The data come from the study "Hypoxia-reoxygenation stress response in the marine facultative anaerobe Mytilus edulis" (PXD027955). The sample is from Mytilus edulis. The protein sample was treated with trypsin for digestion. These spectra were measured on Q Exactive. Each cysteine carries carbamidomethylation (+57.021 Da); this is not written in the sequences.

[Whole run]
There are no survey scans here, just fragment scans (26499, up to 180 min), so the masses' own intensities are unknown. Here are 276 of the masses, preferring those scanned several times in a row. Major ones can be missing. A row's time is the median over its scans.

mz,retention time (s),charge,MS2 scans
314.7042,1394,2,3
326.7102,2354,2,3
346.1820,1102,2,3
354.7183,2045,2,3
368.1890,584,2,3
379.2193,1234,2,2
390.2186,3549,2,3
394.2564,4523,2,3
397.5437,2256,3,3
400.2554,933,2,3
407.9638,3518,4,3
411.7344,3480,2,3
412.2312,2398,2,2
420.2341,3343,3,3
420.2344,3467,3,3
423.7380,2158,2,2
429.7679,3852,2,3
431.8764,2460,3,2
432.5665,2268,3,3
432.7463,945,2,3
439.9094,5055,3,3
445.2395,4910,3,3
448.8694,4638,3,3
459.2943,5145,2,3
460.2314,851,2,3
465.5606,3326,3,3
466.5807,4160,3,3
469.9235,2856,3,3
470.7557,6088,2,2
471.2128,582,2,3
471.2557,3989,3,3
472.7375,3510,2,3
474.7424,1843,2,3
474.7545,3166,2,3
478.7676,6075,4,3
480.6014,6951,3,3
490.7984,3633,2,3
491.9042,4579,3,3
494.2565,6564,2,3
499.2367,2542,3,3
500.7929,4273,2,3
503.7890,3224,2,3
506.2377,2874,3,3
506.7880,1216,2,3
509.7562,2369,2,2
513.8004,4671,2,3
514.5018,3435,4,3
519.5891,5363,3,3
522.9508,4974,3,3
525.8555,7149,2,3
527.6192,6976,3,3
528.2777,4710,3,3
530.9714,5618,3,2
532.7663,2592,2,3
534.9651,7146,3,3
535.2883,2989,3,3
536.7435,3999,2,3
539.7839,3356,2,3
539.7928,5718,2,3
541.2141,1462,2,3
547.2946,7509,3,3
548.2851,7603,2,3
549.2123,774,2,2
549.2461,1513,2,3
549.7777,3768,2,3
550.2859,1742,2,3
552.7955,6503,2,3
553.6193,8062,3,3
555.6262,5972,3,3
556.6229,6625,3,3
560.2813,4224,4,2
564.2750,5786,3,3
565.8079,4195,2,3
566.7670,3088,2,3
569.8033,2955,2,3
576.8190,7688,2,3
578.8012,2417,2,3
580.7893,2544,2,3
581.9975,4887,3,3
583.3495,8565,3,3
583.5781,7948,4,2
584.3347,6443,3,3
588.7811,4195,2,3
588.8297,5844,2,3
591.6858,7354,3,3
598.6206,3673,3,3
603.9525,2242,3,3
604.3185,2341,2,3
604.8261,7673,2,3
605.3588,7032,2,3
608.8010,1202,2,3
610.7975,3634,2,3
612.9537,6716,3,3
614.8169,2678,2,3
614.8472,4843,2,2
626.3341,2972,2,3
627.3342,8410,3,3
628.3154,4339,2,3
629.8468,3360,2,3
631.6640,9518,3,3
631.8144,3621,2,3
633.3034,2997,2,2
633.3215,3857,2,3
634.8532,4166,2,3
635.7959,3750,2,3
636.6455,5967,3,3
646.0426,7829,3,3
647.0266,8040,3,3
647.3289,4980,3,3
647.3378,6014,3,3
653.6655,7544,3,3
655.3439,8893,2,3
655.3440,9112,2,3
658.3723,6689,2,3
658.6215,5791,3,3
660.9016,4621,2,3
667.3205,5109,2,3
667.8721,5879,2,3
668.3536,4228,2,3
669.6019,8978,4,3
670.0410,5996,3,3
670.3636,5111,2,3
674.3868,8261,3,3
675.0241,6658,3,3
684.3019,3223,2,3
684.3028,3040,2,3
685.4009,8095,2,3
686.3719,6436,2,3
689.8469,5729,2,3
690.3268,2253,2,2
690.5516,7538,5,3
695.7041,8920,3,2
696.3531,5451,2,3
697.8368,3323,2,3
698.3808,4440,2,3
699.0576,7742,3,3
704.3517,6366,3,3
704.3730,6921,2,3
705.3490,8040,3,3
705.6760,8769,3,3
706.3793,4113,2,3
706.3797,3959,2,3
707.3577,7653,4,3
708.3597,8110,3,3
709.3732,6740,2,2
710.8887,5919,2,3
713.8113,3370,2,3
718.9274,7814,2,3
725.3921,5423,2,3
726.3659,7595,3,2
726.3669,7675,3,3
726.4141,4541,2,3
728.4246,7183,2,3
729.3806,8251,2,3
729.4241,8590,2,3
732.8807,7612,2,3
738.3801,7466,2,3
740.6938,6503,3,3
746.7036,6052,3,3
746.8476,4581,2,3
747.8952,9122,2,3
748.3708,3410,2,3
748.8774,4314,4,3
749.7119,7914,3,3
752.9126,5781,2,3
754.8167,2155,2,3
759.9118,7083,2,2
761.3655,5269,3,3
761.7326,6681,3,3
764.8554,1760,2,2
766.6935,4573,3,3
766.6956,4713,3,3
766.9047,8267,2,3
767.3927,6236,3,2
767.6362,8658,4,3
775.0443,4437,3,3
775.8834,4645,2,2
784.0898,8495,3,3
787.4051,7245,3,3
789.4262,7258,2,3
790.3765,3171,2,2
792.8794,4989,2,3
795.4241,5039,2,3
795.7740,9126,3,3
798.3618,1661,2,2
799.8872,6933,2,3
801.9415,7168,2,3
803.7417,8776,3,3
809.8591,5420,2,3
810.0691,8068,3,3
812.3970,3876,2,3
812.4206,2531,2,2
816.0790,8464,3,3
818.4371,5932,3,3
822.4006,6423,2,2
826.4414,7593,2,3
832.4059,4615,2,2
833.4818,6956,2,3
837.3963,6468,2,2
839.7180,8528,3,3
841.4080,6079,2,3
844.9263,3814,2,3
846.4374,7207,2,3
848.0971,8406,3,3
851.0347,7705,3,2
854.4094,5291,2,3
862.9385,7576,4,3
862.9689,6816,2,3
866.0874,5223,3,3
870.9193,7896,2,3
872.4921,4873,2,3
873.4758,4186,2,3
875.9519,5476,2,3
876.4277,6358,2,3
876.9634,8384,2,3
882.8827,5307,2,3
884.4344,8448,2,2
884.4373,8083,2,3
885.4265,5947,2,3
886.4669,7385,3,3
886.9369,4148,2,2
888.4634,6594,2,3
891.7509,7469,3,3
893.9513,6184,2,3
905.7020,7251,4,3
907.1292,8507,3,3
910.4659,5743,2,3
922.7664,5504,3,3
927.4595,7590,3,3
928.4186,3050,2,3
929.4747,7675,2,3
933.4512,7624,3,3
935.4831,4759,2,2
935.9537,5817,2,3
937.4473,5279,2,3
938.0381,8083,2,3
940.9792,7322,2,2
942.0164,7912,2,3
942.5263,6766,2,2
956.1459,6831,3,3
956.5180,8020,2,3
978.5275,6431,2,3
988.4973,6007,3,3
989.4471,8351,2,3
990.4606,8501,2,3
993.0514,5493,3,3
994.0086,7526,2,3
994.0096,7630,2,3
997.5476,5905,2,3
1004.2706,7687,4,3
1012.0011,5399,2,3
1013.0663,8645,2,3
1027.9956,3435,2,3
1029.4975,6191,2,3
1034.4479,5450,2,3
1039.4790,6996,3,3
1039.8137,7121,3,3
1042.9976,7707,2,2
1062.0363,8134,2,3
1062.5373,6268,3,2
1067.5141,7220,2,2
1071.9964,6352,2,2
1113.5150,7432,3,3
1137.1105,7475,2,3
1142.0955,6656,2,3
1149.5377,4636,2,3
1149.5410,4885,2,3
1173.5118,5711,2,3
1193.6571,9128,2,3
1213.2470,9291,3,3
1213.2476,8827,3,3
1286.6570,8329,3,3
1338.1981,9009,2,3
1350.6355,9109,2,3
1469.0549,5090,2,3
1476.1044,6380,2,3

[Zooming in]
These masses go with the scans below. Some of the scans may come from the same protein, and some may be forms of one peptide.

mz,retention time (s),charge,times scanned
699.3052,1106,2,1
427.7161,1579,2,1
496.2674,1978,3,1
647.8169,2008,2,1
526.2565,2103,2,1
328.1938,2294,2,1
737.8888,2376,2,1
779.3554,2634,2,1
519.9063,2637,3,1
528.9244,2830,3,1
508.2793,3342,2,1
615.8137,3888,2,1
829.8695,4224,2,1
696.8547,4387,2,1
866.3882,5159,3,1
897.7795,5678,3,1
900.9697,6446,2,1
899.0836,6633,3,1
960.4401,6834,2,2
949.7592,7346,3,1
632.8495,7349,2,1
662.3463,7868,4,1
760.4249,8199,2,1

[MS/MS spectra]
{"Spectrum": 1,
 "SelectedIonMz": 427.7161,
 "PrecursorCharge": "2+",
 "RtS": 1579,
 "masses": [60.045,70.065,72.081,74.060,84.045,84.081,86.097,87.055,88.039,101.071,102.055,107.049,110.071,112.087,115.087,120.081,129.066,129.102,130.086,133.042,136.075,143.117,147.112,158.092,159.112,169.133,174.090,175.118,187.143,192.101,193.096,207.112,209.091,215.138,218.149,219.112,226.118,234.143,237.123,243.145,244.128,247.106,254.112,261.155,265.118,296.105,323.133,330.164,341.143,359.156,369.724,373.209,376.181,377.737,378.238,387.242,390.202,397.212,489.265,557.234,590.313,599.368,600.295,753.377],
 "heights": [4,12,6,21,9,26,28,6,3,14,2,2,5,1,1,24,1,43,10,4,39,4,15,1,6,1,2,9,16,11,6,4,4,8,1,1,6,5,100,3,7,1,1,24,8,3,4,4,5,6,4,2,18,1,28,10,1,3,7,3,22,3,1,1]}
Potential peptides:
#1 TYTIDNK, probability 99%
Source protein: Tetraspanin (MEDL_42970, A0A8S3T9A2)
Matched peaks: {"74.060": "a1", "84.081": "imm(K-17)", "86.097": "imm(L/I)", "87.055": "imm(N)", "88.039": "imm(D)", "129.102": "y1-18", "130.086": "y1-17", "136.075": "imm(Y)", "147.112": "y1", "187.143": "int. TI-28", "215.138": "int. TI", "237.123": "a2", "243.145": "y2-18", "244.128": "y2-17", "247.106": "b2-18", "261.155": "y2", "265.118": "b2", "330.164": "int. TID", "359.156": "y3-17", "376.181": "y3", "489.265": "y4", "590.313": "y5", "753.377": "y6"}

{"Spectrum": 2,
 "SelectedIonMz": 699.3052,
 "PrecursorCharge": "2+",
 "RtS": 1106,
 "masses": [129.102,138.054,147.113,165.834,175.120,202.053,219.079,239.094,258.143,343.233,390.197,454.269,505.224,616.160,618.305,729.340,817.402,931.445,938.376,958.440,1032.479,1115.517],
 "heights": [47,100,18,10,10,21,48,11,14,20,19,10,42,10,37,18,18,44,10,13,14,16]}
Potential peptides:
#1 AM[Oxidation]M[Oxidation]TNAQLDNEK, probability 99%
Source protein: Leucine-rich repeat flightless-interacting protein 2 (MEDL_53540, A0A8S3U5X9)
Matched peaks: {"129.102": "y1-18", "147.113": "y1", "219.079": "b2", "258.143": "y2-18", "390.197": "y3", "505.224": "y4", "618.305": "y5", "729.340": "y6-17", "817.402": "y7", "931.445": "y8"}

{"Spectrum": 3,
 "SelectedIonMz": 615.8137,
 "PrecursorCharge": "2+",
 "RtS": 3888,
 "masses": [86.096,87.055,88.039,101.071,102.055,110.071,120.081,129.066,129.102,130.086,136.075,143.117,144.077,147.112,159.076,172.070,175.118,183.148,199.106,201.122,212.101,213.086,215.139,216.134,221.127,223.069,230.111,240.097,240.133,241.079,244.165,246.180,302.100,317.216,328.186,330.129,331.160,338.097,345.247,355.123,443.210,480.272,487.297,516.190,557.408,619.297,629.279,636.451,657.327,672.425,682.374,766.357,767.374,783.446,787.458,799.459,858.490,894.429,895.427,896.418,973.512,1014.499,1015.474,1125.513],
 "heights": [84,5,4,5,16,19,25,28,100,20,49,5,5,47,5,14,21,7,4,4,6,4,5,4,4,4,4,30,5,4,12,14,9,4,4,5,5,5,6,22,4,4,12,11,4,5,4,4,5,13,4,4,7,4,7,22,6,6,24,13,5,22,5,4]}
Potential peptides:
#1 EQDADDVIVVK, probability 99%
Source protein: histone deacetylase (MEDL_27653, A0A8S3RYE1)
Matched peaks: {"86.096": "imm(L/I)", "88.039": "imm(D)", "101.071": "imm(Q)", "102.055": "a1", "129.102": "y1-18", "130.086": "y1-17", "147.112": "y1", "230.111": "a2", "240.097": "b2-18", "241.079": "b2-17", "246.180": "y2", "302.100": "int. DAD", "328.186": "int. DVI", "330.129": "int. DDV", "345.247": "y3", "355.123": "b3-18", "443.210": "int. DDVI", "672.425": "y6", "787.458": "y7", "858.490": "y8", "973.512": "y9"}

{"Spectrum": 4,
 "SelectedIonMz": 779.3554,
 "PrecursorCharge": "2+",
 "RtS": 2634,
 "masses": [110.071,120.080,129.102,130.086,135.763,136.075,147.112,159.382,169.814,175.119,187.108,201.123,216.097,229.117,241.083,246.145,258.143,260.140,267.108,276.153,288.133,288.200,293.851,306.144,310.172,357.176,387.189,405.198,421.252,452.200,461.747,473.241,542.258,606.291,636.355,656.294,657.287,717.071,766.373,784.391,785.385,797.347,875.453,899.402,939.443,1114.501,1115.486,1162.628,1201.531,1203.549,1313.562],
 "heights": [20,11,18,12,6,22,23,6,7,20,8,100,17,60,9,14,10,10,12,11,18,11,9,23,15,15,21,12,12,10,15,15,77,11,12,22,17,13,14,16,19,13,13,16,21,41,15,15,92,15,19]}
Potential peptides:
#1 DLQSSQDELHEEK, probability 99%
Source protein: Leucine-rich repeat flightless-interacting protein 2 (MEDL_53540, A0A8S3U5X9)
Matched peaks: {"110.071": "imm(H)", "129.102": "y1-18", "130.086": "y1-17", "147.112": "y1", "201.123": "a2", "216.097": "int. QS", "229.117": "b2", "258.143": "y2-18", "267.108": "int. HE", "276.153": "y2", "357.176": "b3", "387.189": "y3-18", "405.198": "y3", "542.258": "y4", "656.294": "y11-18^2+", "766.373": "y6-18", "784.391": "y6", "899.402": "y7", "1114.501": "y9", "1201.531": "y10"}

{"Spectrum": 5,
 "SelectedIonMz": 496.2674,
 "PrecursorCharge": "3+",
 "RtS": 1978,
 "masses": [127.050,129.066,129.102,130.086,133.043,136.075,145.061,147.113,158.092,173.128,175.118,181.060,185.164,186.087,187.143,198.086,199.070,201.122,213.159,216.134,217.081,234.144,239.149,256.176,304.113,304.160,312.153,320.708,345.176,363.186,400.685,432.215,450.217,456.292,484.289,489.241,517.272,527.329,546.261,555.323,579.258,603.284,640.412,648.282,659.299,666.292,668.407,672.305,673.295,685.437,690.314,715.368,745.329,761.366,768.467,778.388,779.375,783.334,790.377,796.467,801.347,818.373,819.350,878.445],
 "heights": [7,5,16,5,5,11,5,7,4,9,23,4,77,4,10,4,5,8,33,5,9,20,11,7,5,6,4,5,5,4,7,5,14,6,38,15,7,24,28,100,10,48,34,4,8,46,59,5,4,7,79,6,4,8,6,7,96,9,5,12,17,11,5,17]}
Potential peptides: no confident match

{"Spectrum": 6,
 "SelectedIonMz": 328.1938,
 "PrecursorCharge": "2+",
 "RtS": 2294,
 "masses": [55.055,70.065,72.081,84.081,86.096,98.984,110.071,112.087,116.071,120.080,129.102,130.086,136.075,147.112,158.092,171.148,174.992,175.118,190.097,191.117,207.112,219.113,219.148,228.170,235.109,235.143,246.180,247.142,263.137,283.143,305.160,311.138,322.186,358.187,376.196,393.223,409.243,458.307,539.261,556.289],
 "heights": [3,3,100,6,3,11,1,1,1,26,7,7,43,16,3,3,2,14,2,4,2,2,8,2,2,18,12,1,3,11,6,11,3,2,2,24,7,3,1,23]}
Potential peptides: no reliable match

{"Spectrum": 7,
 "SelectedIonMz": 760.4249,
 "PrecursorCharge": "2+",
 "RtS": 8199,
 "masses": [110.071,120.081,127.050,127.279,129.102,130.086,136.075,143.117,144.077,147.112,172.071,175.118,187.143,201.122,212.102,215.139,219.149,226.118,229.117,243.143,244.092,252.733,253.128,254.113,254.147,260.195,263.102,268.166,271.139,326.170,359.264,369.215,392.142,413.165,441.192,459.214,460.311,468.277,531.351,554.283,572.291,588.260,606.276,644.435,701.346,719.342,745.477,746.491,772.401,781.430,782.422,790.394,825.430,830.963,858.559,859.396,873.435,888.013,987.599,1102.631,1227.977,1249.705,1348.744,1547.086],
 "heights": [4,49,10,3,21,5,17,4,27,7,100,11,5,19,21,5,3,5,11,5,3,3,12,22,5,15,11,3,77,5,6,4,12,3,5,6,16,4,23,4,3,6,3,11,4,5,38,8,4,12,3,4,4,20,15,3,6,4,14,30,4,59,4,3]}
Potential peptides:
#1 NGVFDEITIATVLK, probability 99%
Source protein: non-specific serine/threonine protein kinase (MEDL_63647, A0A8S3V6C4)
Matched peaks: {"120.081": "imm(F)", "129.102": "y1-18", "130.086": "y1-17", "144.077": "a2", "147.112": "y1", "172.071": "b2", "187.143": "int. IT-28", "201.122": "int. TV", "215.139": "int. IT", "243.143": "a3", "253.128": "b3-18", "254.113": "b3-17", "260.195": "y2", "263.102": "int. FD", "271.139": "b3", "359.264": "y3", "392.142": "int. FDE", "460.311": "y4", "531.351": "y5", "644.435": "y6", "745.477": "y7", "858.559": "y8", "987.599": "y9", "1102.631": "y10", "1249.705": "y11"}

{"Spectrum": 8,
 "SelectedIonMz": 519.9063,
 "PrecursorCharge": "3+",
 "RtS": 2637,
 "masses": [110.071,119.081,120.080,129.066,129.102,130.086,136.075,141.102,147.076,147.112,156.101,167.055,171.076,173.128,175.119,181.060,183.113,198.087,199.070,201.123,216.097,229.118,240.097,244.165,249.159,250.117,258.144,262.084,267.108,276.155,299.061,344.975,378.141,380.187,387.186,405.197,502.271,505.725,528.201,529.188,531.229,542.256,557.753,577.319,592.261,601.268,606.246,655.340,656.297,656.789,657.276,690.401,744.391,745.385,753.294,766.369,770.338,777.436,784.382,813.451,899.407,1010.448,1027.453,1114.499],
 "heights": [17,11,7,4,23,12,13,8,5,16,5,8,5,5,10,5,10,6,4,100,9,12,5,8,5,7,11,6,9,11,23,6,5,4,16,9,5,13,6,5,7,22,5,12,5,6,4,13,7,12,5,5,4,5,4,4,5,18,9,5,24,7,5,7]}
Same neutral mass as scan 4, at another charge and at about the same time. The peaks in common include scan 4's b2, y1, y2, y3, y4, y6, y7 and y9.
Potential peptides:
#1 DLQSSQDELHEEK, probability 99%
Source protein: Leucine-rich repeat flightless-interacting protein 2 (MEDL_53540, A0A8S3U5X9)
Matched peaks: {"110.071": "imm(H)", "129.102": "y1-18", "130.086": "y1-17", "147.112": "y1", "198.087": "int. QS-18", "201.123": "a2", "216.097": "int. QS", "229.118": "b2", "258.144": "y2-18", "267.108": "int. HE", "276.155": "y2", "387.186": "y3-18", "405.197": "y3", "505.725": "y8-17^2+", "542.256": "y4", "557.753": "y9^2+", "592.261": "y10-18^2+", "601.268": "y10^2+", "655.340": "y5", "656.297": "y11-18^2+", "656.789": "y11-17^2+", "766.369": "y6-18", "784.382": "y6", "899.407": "y7", "1010.448": "y8-17", "1114.499": "y9"}

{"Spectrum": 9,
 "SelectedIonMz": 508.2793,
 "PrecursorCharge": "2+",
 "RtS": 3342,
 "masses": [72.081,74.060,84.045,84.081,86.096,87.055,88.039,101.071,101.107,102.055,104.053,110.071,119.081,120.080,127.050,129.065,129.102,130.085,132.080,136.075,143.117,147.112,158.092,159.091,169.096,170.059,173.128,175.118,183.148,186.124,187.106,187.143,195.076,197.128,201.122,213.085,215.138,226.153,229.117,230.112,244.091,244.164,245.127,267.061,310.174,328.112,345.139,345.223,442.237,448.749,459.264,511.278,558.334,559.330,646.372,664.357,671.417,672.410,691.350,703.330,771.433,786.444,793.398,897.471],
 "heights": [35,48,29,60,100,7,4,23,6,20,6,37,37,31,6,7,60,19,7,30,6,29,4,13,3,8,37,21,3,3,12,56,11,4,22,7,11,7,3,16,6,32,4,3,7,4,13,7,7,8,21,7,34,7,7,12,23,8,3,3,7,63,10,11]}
Potential peptides:
#1 TQDIVNGLR, probability 99%
Source protein: F-actin-capping protein subunit beta (MEDL_27842, A0A8S3RZX3)
Matched peaks: {"72.081": "imm(V)", "74.060": "a1", "84.045": "imm(Q-17)", "86.096": "imm(L/I)", "87.055": "imm(N)", "88.039": "imm(D)", "101.071": "imm(Q)", "158.092": "y1-17", "175.118": "y1", "213.085": "b2-17", "230.112": "b2", "328.112": "b3-17", "345.139": "b3", "345.223": "y3", "442.237": "y4-17", "448.749": "y8-18^2+", "459.264": "y4", "558.334": "y5", "671.417": "y6", "786.444": "y7", "897.471": "y8-17"}

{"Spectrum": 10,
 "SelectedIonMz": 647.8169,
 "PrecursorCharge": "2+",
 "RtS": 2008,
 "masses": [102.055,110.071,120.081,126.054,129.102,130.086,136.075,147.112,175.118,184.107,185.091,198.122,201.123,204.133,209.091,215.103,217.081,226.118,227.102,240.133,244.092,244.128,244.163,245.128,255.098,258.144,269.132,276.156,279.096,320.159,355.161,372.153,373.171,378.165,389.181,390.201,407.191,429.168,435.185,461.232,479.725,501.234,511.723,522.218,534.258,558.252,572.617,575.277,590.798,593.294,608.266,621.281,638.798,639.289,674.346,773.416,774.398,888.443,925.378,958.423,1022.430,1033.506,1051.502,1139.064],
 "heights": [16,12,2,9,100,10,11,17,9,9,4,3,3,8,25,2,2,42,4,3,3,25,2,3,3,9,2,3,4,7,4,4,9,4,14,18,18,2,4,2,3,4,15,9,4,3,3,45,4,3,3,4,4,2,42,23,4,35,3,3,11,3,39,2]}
Potential peptides:
#1 DKYDVVGQNEK, probability 99%
Source protein: SLC7A8 (MEDL_2940, A0A8S3PUT1)
Matched peaks: {"102.055": "imm(E)", "129.102": "y1-18", "130.086": "y1-17", "136.075": "imm(Y)", "147.112": "y1", "215.103": "int. DV", "226.118": "b2-18", "227.102": "b2-17", "244.092": "int. NE", "244.128": "b2", "258.144": "y2-18", "276.156": "y2", "279.096": "int. YD", "372.153": "int. QNE", "373.171": "y3-17", "378.165": "int. YDV", "389.181": "b3-18", "390.201": "y3", "407.191": "b3", "501.234": "y4-17", "522.218": "b4", "558.252": "y5-17", "575.277": "y5", "593.294": "a5", "621.281": "b5", "674.346": "y6", "773.416": "y7", "888.443": "y8", "1051.502": "y9"}

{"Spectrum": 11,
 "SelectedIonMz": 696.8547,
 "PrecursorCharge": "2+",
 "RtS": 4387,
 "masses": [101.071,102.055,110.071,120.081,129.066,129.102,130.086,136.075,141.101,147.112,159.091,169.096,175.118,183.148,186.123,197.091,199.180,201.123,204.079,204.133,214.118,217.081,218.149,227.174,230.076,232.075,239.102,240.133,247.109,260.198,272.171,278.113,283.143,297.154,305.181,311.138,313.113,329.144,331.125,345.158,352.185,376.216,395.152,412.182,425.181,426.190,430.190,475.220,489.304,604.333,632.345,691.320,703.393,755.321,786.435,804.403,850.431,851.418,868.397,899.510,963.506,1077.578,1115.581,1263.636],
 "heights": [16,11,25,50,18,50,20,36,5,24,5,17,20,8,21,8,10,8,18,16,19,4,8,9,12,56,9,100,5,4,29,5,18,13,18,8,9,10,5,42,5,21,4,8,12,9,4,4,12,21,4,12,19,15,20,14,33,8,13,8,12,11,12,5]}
Potential peptides:
#1 VNDTIM[Oxidation]VDIATGK, probability 99%
Source protein: 40S ribosomal protein S4 (MEDL_13267, A0A8S3QPG8)
Matched peaks: {"129.102": "y1-18", "130.086": "y1-17", "147.112": "y1", "186.123": "a2", "197.091": "b2-17", "204.133": "y2", "214.118": "b2", "305.181": "y3", "311.138": "b3-18", "313.113": "int. NDT-18", "329.144": "b3", "331.125": "int. NDT", "376.216": "y4", "412.182": "b4-18", "430.190": "b4", "475.220": "int. IM[Oxidation]VD", "489.304": "y5", "604.333": "y6", "703.393": "y7", "786.435": "y8-64", "850.431": "y8", "899.510": "y9-64", "963.506": "y9"}

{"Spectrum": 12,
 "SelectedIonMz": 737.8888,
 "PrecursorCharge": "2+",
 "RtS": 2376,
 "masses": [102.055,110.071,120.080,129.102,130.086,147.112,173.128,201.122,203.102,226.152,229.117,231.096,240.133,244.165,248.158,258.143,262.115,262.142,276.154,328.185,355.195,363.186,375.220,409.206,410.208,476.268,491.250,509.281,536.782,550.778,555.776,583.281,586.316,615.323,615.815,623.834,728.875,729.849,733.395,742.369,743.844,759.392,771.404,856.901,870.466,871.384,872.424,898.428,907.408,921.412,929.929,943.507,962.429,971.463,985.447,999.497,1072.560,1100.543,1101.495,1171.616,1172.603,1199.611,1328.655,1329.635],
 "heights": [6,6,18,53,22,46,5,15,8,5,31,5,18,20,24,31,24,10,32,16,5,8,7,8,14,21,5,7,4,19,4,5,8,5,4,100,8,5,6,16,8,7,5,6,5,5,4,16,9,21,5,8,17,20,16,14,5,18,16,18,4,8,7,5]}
Potential peptides:
#1 LDLREDKETVEK, probability 99%
Source protein: RAC1 (MEDL_20068, A0A8S3RD06)
Matched peaks: {"102.055": "imm(E)", "129.102": "y1-18", "130.086": "y1-17", "147.112": "y1", "201.122": "a2", "203.102": "int. ET-28", "229.117": "b2", "231.096": "int. ET", "258.143": "y2-18", "276.154": "y2", "375.220": "y3", "476.268": "y4", "491.250": "b8-18^2+", "550.778": "b9^2+", "615.323": "y10-17^2+", "623.834": "y10^2+", "728.875": "parent-18^2+", "733.395": "y6", "742.369": "b6", "870.466": "b7", "999.497": "b8", "1072.560": "a9", "1100.543": "b9", "1171.616": "a10", "1199.611": "b10", "1328.655": "b11"}

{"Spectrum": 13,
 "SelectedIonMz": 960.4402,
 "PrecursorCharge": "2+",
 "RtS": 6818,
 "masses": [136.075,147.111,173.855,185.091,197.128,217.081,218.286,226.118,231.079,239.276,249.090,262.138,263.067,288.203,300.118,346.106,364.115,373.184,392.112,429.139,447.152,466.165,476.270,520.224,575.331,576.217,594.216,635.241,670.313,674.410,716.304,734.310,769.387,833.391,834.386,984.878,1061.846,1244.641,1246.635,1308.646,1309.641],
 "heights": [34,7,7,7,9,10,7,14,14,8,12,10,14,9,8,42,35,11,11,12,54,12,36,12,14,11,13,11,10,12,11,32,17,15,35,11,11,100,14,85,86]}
Potential peptides:
#1 TDM[Oxidation]TFPAGFM[Oxidation]DVVTIDK, probability 99%
Source protein: 40S ribosomal protein S4 (MEDL_13267, A0A8S3QPG8)
Matched peaks: {"147.111": "y1", "217.081": "b2", "226.118": "int. PAG", "262.138": "y2", "300.118": "b3-64", "346.106": "b3-18", "364.115": "b3", "373.184": "int. FPAG", "447.152": "b4-18", "476.270": "y4", "520.224": "int. PAGFM[Oxidation]", "575.331": "y5", "594.216": "b5-18", "674.410": "y6", "1244.641": "y12-64", "1308.646": "y12", "1309.641": "y12 13C"}

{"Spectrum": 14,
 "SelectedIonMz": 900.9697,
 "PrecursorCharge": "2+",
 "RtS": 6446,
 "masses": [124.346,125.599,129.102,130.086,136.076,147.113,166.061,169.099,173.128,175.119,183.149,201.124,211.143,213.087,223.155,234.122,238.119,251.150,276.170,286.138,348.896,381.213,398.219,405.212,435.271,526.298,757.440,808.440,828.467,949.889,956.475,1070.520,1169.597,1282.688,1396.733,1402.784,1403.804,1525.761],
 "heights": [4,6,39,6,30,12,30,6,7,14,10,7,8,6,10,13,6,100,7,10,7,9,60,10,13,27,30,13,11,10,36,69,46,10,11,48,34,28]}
Potential peptides:
#1 FKENLVNGYVSDFLR, probability 99%
Source protein: Tetraspanin (MEDL_42970, A0A8S3T9A2)
Matched peaks: {"136.076": "imm(Y)", "175.119": "y1", "276.170": "b2", "405.212": "b3", "435.271": "y3", "956.475": "y8", "1070.520": "y9", "1169.597": "y10", "1282.688": "y11", "1396.733": "y12", "1525.761": "y13"}

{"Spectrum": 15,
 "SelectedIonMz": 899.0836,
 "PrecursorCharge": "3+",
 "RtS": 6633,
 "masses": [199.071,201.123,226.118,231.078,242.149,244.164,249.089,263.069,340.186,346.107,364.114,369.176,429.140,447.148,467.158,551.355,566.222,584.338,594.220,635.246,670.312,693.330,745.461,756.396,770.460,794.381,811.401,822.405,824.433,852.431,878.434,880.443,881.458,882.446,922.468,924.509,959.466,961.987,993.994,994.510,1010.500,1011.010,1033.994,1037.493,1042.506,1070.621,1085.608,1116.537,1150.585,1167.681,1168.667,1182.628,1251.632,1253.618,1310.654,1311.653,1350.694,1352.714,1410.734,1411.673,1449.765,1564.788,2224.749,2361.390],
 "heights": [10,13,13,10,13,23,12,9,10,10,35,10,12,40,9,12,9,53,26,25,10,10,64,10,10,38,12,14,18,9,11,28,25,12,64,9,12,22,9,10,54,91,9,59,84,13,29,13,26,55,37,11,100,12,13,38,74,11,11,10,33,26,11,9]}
Against scan 13, this peptide measures about 775.36 Da heavier. Recurring here: that scan's b3. Moved by the same mass: that scan's y1 to 922.468 (y7 here), y2 to 1037.493 (y8 here), y4 to 1251.632 (y10 here), y5 to 1350.694 (y11 here), y6 to 1449.765 (y12 here).
Potential peptides:
#1 TDM[Oxidation]TFPAGFM[Oxidation]DVVTIDKTQENFR, probability 99%
Source protein: 40S ribosomal protein S4 (MEDL_13267, A0A8S3QPG8)
Matched peaks: {"199.071": "b2-18", "201.123": "int. VT", "226.118": "int. PAG", "231.078": "int. M[Oxidation]T-18", "249.089": "int. M[Oxidation]T", "263.069": "int. DM[Oxidation]", "346.107": "b3-18", "364.114": "b3", "447.148": "b4-18", "467.158": "int. GFM[Oxidation]D", "594.220": "b5-18", "635.246": "int. PAGFM[Oxidation]D", "693.330": "y5", "794.381": "y6", "922.468": "y7", "961.987": "y17-64^2+", "993.994": "y17^2+", "1033.994": "y18-17^2+", "1037.493": "y8", "1042.506": "y18^2+", "1150.585": "y9", "1251.632": "y10", "1350.694": "y11", "1449.765": "y12", "1564.788": "y13"}

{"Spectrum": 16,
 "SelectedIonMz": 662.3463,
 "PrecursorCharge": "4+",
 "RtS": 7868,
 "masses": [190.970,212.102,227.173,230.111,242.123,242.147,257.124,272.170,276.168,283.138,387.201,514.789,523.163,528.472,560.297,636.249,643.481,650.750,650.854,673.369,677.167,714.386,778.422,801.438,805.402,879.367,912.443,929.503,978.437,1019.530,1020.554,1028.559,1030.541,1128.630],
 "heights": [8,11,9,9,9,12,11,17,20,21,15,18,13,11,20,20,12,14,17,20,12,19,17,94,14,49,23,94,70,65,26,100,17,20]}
Potential peptides:
#1 DDYELKDVIGAGATAVVQGAICKPR, probability 99%
Source protein: non-specific serine/threonine protein kinase (MEDL_63647, A0A8S3V6C4)
Matched peaks: {"212.102": "int. GAT-18", "230.111": "int. GAT", "242.147": "int. IGA", "257.124": "int. QGA", "272.170": "y2", "514.789": "y9^2+", "523.163": "b4", "560.297": "y4", "636.249": "b5", "673.369": "y5", "714.386": "y14^2+", "778.422": "y16^2+", "801.438": "y7", "879.367": "b7", "929.503": "y8", "978.437": "b8", "1028.559": "y9"}

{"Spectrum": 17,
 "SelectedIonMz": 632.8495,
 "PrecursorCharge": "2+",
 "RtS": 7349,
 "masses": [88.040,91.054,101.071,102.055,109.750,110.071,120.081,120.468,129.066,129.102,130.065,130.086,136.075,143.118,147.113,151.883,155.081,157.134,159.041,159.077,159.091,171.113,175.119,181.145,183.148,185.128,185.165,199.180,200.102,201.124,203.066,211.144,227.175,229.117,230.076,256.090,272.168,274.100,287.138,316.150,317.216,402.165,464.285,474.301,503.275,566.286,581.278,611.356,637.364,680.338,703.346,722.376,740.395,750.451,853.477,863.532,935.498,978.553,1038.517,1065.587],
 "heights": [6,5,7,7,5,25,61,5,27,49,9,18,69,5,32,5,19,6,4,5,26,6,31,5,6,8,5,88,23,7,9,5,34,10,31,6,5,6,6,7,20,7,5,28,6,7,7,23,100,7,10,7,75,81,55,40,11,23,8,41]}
Potential peptides:
#1 AGASDLLYSLVR, probability 99%
Source protein: PSMD11 (MEDL_53525, A0A8S3U5Z8)
Matched peaks: {"88.040": "imm(D)", "101.071": "a2", "129.066": "b2", "136.075": "imm(Y)", "175.119": "y1", "200.102": "b3", "256.090": "int. ASD-18", "274.100": "int. ASD", "287.138": "b4", "316.150": "int. SDL", "402.165": "b5", "474.301": "y4", "637.364": "y5", "750.451": "y6", "863.532": "y7", "978.553": "y8", "1065.587": "y9"}

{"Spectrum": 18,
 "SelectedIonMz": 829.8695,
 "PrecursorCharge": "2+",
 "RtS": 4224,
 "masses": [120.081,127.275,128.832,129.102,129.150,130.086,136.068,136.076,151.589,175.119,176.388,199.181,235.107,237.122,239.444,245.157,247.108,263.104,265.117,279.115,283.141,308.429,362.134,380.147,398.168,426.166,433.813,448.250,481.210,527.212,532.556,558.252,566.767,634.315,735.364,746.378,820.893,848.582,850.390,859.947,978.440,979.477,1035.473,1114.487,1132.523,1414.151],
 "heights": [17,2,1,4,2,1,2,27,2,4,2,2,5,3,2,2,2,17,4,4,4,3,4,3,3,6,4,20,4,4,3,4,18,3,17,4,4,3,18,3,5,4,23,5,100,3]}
Potential peptides:
#1 FDYTPGQDTADSVSR, probability 99%
Source protein: non-specific serine/threonine protein kinase (MEDL_63647, A0A8S3V6C4)
Matched peaks: {"120.081": "imm(F)", "136.076": "imm(Y)", "175.119": "y1", "235.107": "a2", "237.122": "int. YT-28", "247.108": "int. YT-18", "263.104": "b2", "265.117": "int. YT", "283.141": "int. PGQ", "362.134": "int. DYT-18", "380.147": "int. DYT", "398.168": "a3", "426.166": "b3", "448.250": "y4", "481.210": "y9-17^2+", "527.212": "b4", "558.252": "y11-17^2+", "566.767": "y11^2+", "634.315": "y6", "735.364": "y7", "850.390": "y8", "978.440": "y9", "1035.473": "y10", "1132.523": "y11"}

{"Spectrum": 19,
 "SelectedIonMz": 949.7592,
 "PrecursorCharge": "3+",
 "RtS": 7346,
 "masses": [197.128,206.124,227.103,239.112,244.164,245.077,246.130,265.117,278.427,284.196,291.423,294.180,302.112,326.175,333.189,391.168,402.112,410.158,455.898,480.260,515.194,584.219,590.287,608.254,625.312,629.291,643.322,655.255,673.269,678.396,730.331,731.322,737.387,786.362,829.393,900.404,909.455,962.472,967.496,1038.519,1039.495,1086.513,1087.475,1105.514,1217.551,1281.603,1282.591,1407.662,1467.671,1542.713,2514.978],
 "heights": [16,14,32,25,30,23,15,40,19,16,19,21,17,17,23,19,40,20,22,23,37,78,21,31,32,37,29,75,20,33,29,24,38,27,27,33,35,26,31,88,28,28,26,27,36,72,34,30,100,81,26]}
Potential peptides:
#1 HTFVGTPCWM[Oxidation]APEVMEQVTGYDFK as its M+1 isotope, probability 85%
#2 HTFVGTPCW[Oxidation]MAPEVMEQVTGYDFK as its M+1 isotope, probability 5%
The peaks do not settle the modification site.
Source protein: non-specific serine/threonine protein kinase (MEDL_63647, A0A8S3V6C4)
Matched peaks for the leading candidate: {"239.112": "b2", "294.180": "y2", "608.254": "b10-18^2+", "625.312": "b6-18", "629.291": "y5", "643.322": "b6", "730.331": "y6", "829.393": "y7", "900.404": "b8", "1086.513": "y9", "1217.551": "y10", "1542.713": "y13"}

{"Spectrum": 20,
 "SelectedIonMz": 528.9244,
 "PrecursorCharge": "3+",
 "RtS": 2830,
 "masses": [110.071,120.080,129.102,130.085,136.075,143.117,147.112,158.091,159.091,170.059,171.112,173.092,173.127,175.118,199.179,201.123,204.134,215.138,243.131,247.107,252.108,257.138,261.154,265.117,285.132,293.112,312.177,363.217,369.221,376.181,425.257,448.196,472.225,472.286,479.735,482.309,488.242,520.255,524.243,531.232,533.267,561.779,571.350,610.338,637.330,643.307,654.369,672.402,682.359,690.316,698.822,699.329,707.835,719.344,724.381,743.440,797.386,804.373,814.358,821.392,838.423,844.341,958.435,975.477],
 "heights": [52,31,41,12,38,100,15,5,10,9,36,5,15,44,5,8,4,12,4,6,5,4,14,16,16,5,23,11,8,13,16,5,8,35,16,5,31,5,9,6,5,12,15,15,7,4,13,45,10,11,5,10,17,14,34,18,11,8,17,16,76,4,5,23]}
Potential peptides:
#1 GLEYFHNNGQIHR, probability 99%
Source protein: non-specific serine/threonine protein kinase (MEDL_63647, A0A8S3V6C4)
Matched peaks: {"110.071": "imm(H)", "120.080": "imm(F)", "136.075": "imm(Y)", "143.117": "a2", "158.091": "y1-17", "171.112": "b2", "175.118": "y1", "215.138": "int. LE-28", "243.131": "int. LE", "252.108": "int. HN", "257.138": "int. FH-28", "265.117": "int. EY-28", "285.132": "int. FH", "293.112": "int. EY", "312.177": "y2", "425.257": "y3", "448.196": "int. YFH", "472.225": "y11^3+", "479.735": "y8-17^2+", "488.242": "y8^2+", "561.779": "y9^2+", "610.338": "y5", "643.307": "y10^2+", "698.822": "y11-18^2+", "707.835": "y11^2+", "724.381": "y6", "821.392": "y7-17", "838.423": "y7", "975.477": "y8"}

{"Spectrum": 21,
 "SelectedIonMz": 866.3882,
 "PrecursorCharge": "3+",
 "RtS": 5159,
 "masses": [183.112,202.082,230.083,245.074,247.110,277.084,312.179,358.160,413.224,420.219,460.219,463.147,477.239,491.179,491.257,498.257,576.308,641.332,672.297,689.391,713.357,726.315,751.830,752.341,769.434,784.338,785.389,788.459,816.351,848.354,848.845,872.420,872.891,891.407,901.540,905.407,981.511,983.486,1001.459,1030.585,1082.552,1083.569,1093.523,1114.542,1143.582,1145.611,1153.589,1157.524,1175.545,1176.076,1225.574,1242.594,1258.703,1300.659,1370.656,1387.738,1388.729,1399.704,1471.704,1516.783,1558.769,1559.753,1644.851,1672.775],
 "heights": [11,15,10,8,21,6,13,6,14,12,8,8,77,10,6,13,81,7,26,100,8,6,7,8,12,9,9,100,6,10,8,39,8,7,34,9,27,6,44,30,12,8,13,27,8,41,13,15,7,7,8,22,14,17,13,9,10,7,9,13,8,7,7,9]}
Potential peptides: unassigned
Several fragments fit a peptide of similar m/z: VM[Oxidation]EDADM[Oxidation]KKEEIDEIVLVGGSTR [z=3] - b2 247.110, y4 420.219, y5 477.239, b4 491.179, y6 576.308, y7 689.391, y8 788.459, y9 901.540, y10 1030.585, y11 1145.611, y12 1258.703, y13 1387.738, y14 1516.783

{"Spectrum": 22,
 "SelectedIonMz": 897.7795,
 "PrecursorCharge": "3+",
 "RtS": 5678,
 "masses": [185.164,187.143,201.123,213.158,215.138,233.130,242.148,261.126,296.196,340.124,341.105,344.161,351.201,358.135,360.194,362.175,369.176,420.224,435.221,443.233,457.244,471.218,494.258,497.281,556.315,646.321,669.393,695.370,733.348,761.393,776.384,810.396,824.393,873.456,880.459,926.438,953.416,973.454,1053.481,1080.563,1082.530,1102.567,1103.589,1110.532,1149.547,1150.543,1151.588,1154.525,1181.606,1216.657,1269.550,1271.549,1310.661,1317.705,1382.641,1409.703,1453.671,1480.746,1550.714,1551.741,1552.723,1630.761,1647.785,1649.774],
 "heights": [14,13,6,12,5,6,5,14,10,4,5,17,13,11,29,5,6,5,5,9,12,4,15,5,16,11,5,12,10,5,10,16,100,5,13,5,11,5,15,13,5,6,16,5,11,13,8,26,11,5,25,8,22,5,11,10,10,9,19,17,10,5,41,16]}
Potential peptides:
#1 VLM[Oxidation]LTLQNDPPALDTGADDKEQYK, probability 90%
Source protein: non-specific serine/threonine protein kinase (MEDL_63647, A0A8S3V6C4)
Matched peaks: {"185.164": "a2", "187.143": "int. LT-28", "213.158": "b2", "215.138": "int. LT", "233.130": "int. LM[Oxidation]-28", "242.148": "int. LQ", "261.126": "int. LM[Oxidation]", "296.196": "b3-64", "344.161": "int. M[Oxidation]LT-18", "358.135": "int. QND", "360.194": "b3", "362.175": "int. M[Oxidation]LT", "420.224": "y3-18", "471.218": "int. LQND", "494.258": "int. PPALD", "556.315": "b5-18", "669.393": "b6-18", "695.370": "y5", "810.396": "y6", "824.393": "y15^2+", "1053.481": "y9", "1154.525": "y10", "1269.550": "y11", "1382.641": "y12", "1453.671": "y13", "1550.714": "y14", "1630.761": "y15-17", "1647.785": "y15"}

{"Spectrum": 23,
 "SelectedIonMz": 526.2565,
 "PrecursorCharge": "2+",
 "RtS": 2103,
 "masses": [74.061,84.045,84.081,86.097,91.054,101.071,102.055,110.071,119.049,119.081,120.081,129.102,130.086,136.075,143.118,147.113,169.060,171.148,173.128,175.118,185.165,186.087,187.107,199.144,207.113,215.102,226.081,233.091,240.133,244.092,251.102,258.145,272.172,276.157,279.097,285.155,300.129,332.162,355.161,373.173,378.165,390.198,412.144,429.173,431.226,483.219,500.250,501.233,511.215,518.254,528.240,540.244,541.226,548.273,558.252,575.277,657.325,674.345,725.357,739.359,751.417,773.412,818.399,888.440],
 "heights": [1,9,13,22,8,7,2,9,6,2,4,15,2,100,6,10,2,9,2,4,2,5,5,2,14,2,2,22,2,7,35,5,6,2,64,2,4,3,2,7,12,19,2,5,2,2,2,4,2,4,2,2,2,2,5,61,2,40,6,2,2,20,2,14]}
Relative to scan 10, the neutral mass is about 243.12 Da lighter. The peaks in common include scan 10's y1, y2, y3, y5, y6, y7 and y8. Moved by the same mass: scan 10's b4 to 279.097 (b2 here), b5 to 378.165 (b3 here).
Potential peptides:
#1 YDVVGQNEK, probability 99%
Source protein: SLC7A8 (MEDL_2940, A0A8S3PUT1)
Matched peaks: {"84.045": "imm(E-18)", "84.081": "imm(K-17)", "101.071": "imm(Q)", "102.055": "imm(E)", "129.102": "y1-18", "130.086": "y1-17", "136.075": "imm(Y)", "147.113": "y1", "171.148": "int. VV-28", "186.087": "int. GQ", "187.107": "int. DV-28", "199.144": "int. VV", "215.102": "int. DV", "226.081": "int. NE-18", "244.092": "int. NE", "251.102": "a2", "258.145": "y2-18", "276.157": "y2", "279.097": "b2", "285.155": "int. VGQ", "300.129": "int. GQN", "373.173": "y3-17", "378.165": "b3", "390.198": "y3", "429.173": "int. GQNE", "500.250": "y4-18", "501.233": "y4-17", "518.254": "y4", "558.252": "y5-17", "575.277": "y5", "657.325": "y6-17", "674.345": "y6", "773.412": "y7", "888.440": "y8"}

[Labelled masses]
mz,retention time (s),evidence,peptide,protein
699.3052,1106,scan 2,AM[Oxidation]M[Oxidation]TNAQLDNEK,Leucine-rich repeat flightless-interacting protein 2 (A0A8S3U5X9)
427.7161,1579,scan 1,TYTIDNK,Tetraspanin (A0A8S3T9A2)
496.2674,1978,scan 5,unknown,-
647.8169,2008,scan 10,DKYDVVGQNEK,SLC7A8 (A0A8S3PUT1)
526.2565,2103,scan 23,YDVVGQNEK,SLC7A8 (A0A8S3PUT1)
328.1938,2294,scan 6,unknown,-
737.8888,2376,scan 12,LDLREDKETVEK,RAC1 (A0A8S3RD06)
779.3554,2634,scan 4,DLQSSQDELHEEK,Leucine-rich repeat flightless-interacting protein 2 (A0A8S3U5X9)
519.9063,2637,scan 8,DLQSSQDELHEEK,Leucine-rich repeat flightless-interacting protein 2 (A0A8S3U5X9)
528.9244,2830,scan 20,GLEYFHNNGQIHR,non-specific serine/threonine protein kinase (A0A8S3V6C4)
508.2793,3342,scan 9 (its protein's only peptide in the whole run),TQDIVNGLR,F-actin-capping protein subunit beta (A0A8S3RZX3) (rests on one peptide)
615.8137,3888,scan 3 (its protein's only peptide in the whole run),EQDADDVIVVK,histone deacetylase (A0A8S3RYE1) (rests on one peptide)
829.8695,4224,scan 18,FDYTPGQDTADSVSR,non-specific serine/threonine protein kinase (A0A8S3V6C4)
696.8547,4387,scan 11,VNDTIM[Oxidation]VDIATGK,40S ribosomal protein S4 (A0A8S3QPG8)
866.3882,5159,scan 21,unknown,-
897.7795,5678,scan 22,VLM[Oxidation]LTLQNDPPALDTGADDKEQYK,non-specific serine/threonine protein kinase (A0A8S3V6C4)
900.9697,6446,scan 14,FKENLVNGYVSDFLR,Tetraspanin (A0A8S3T9A2)
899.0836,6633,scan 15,TDM[Oxidation]TFPAGFM[Oxidation]DVVTIDKTQENFR,40S ribosomal protein S4 (A0A8S3QPG8)
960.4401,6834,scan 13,TDM[Oxidation]TFPAGFM[Oxidation]DVVTIDK,40S ribosomal protein S4 (A0A8S3QPG8)
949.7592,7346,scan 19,HTFVGTPCWM[Oxidation]APEVMEQVTGYDFK as its M+1 isotope (site uncertain),non-specific serine/threonine protein kinase (A0A8S3V6C4)
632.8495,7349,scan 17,AGASDLLYSLVR,PSMD11 (A0A8S3U5Z8)
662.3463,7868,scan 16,DDYELKDVIGAGATAVVQGAICKPR,non-specific serine/threonine protein kinase (A0A8S3V6C4)
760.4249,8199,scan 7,NGVFDEITIATVLK,non-specific serine/threonine protein kinase (A0A8S3V6C4)

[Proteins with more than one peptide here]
- Scans 1 and 14: 2 peptides of Tetraspanin (MEDL_42970, A0A8S3T9A2). These scans cover residues 39-53 and 185-191 of its 250 residues.
- Scans 2, 4 and 8: 2 peptides of Leucine-rich repeat flightless-interacting protein 2 (MEDL_53540, A0A8S3U5X9). These scans cover residues 117-128 and 259-271 of its 391 residues.
- Scans 7, 16, 18, 19, 20 and 22: 6 peptides of non-specific serine/threonine protein kinase (MEDL_63647, A0A8S3V6C4). These scans cover residues 21-45, 76-89, 94-106, 145-168, 196-219 and 366-380 of its 421 residues.
- Scans 10 and 23: 2 peptides of SLC7A8 (MEDL_2940, A0A8S3PUT1). These scans cover residues 5-15 of its 506 residues.
- Scans 11, 13 and 15: 3 peptides of 40S ribosomal protein S4 (MEDL_13267, A0A8S3QPG8). These scans cover residues 79-101 and 157-169 of its 260 residues.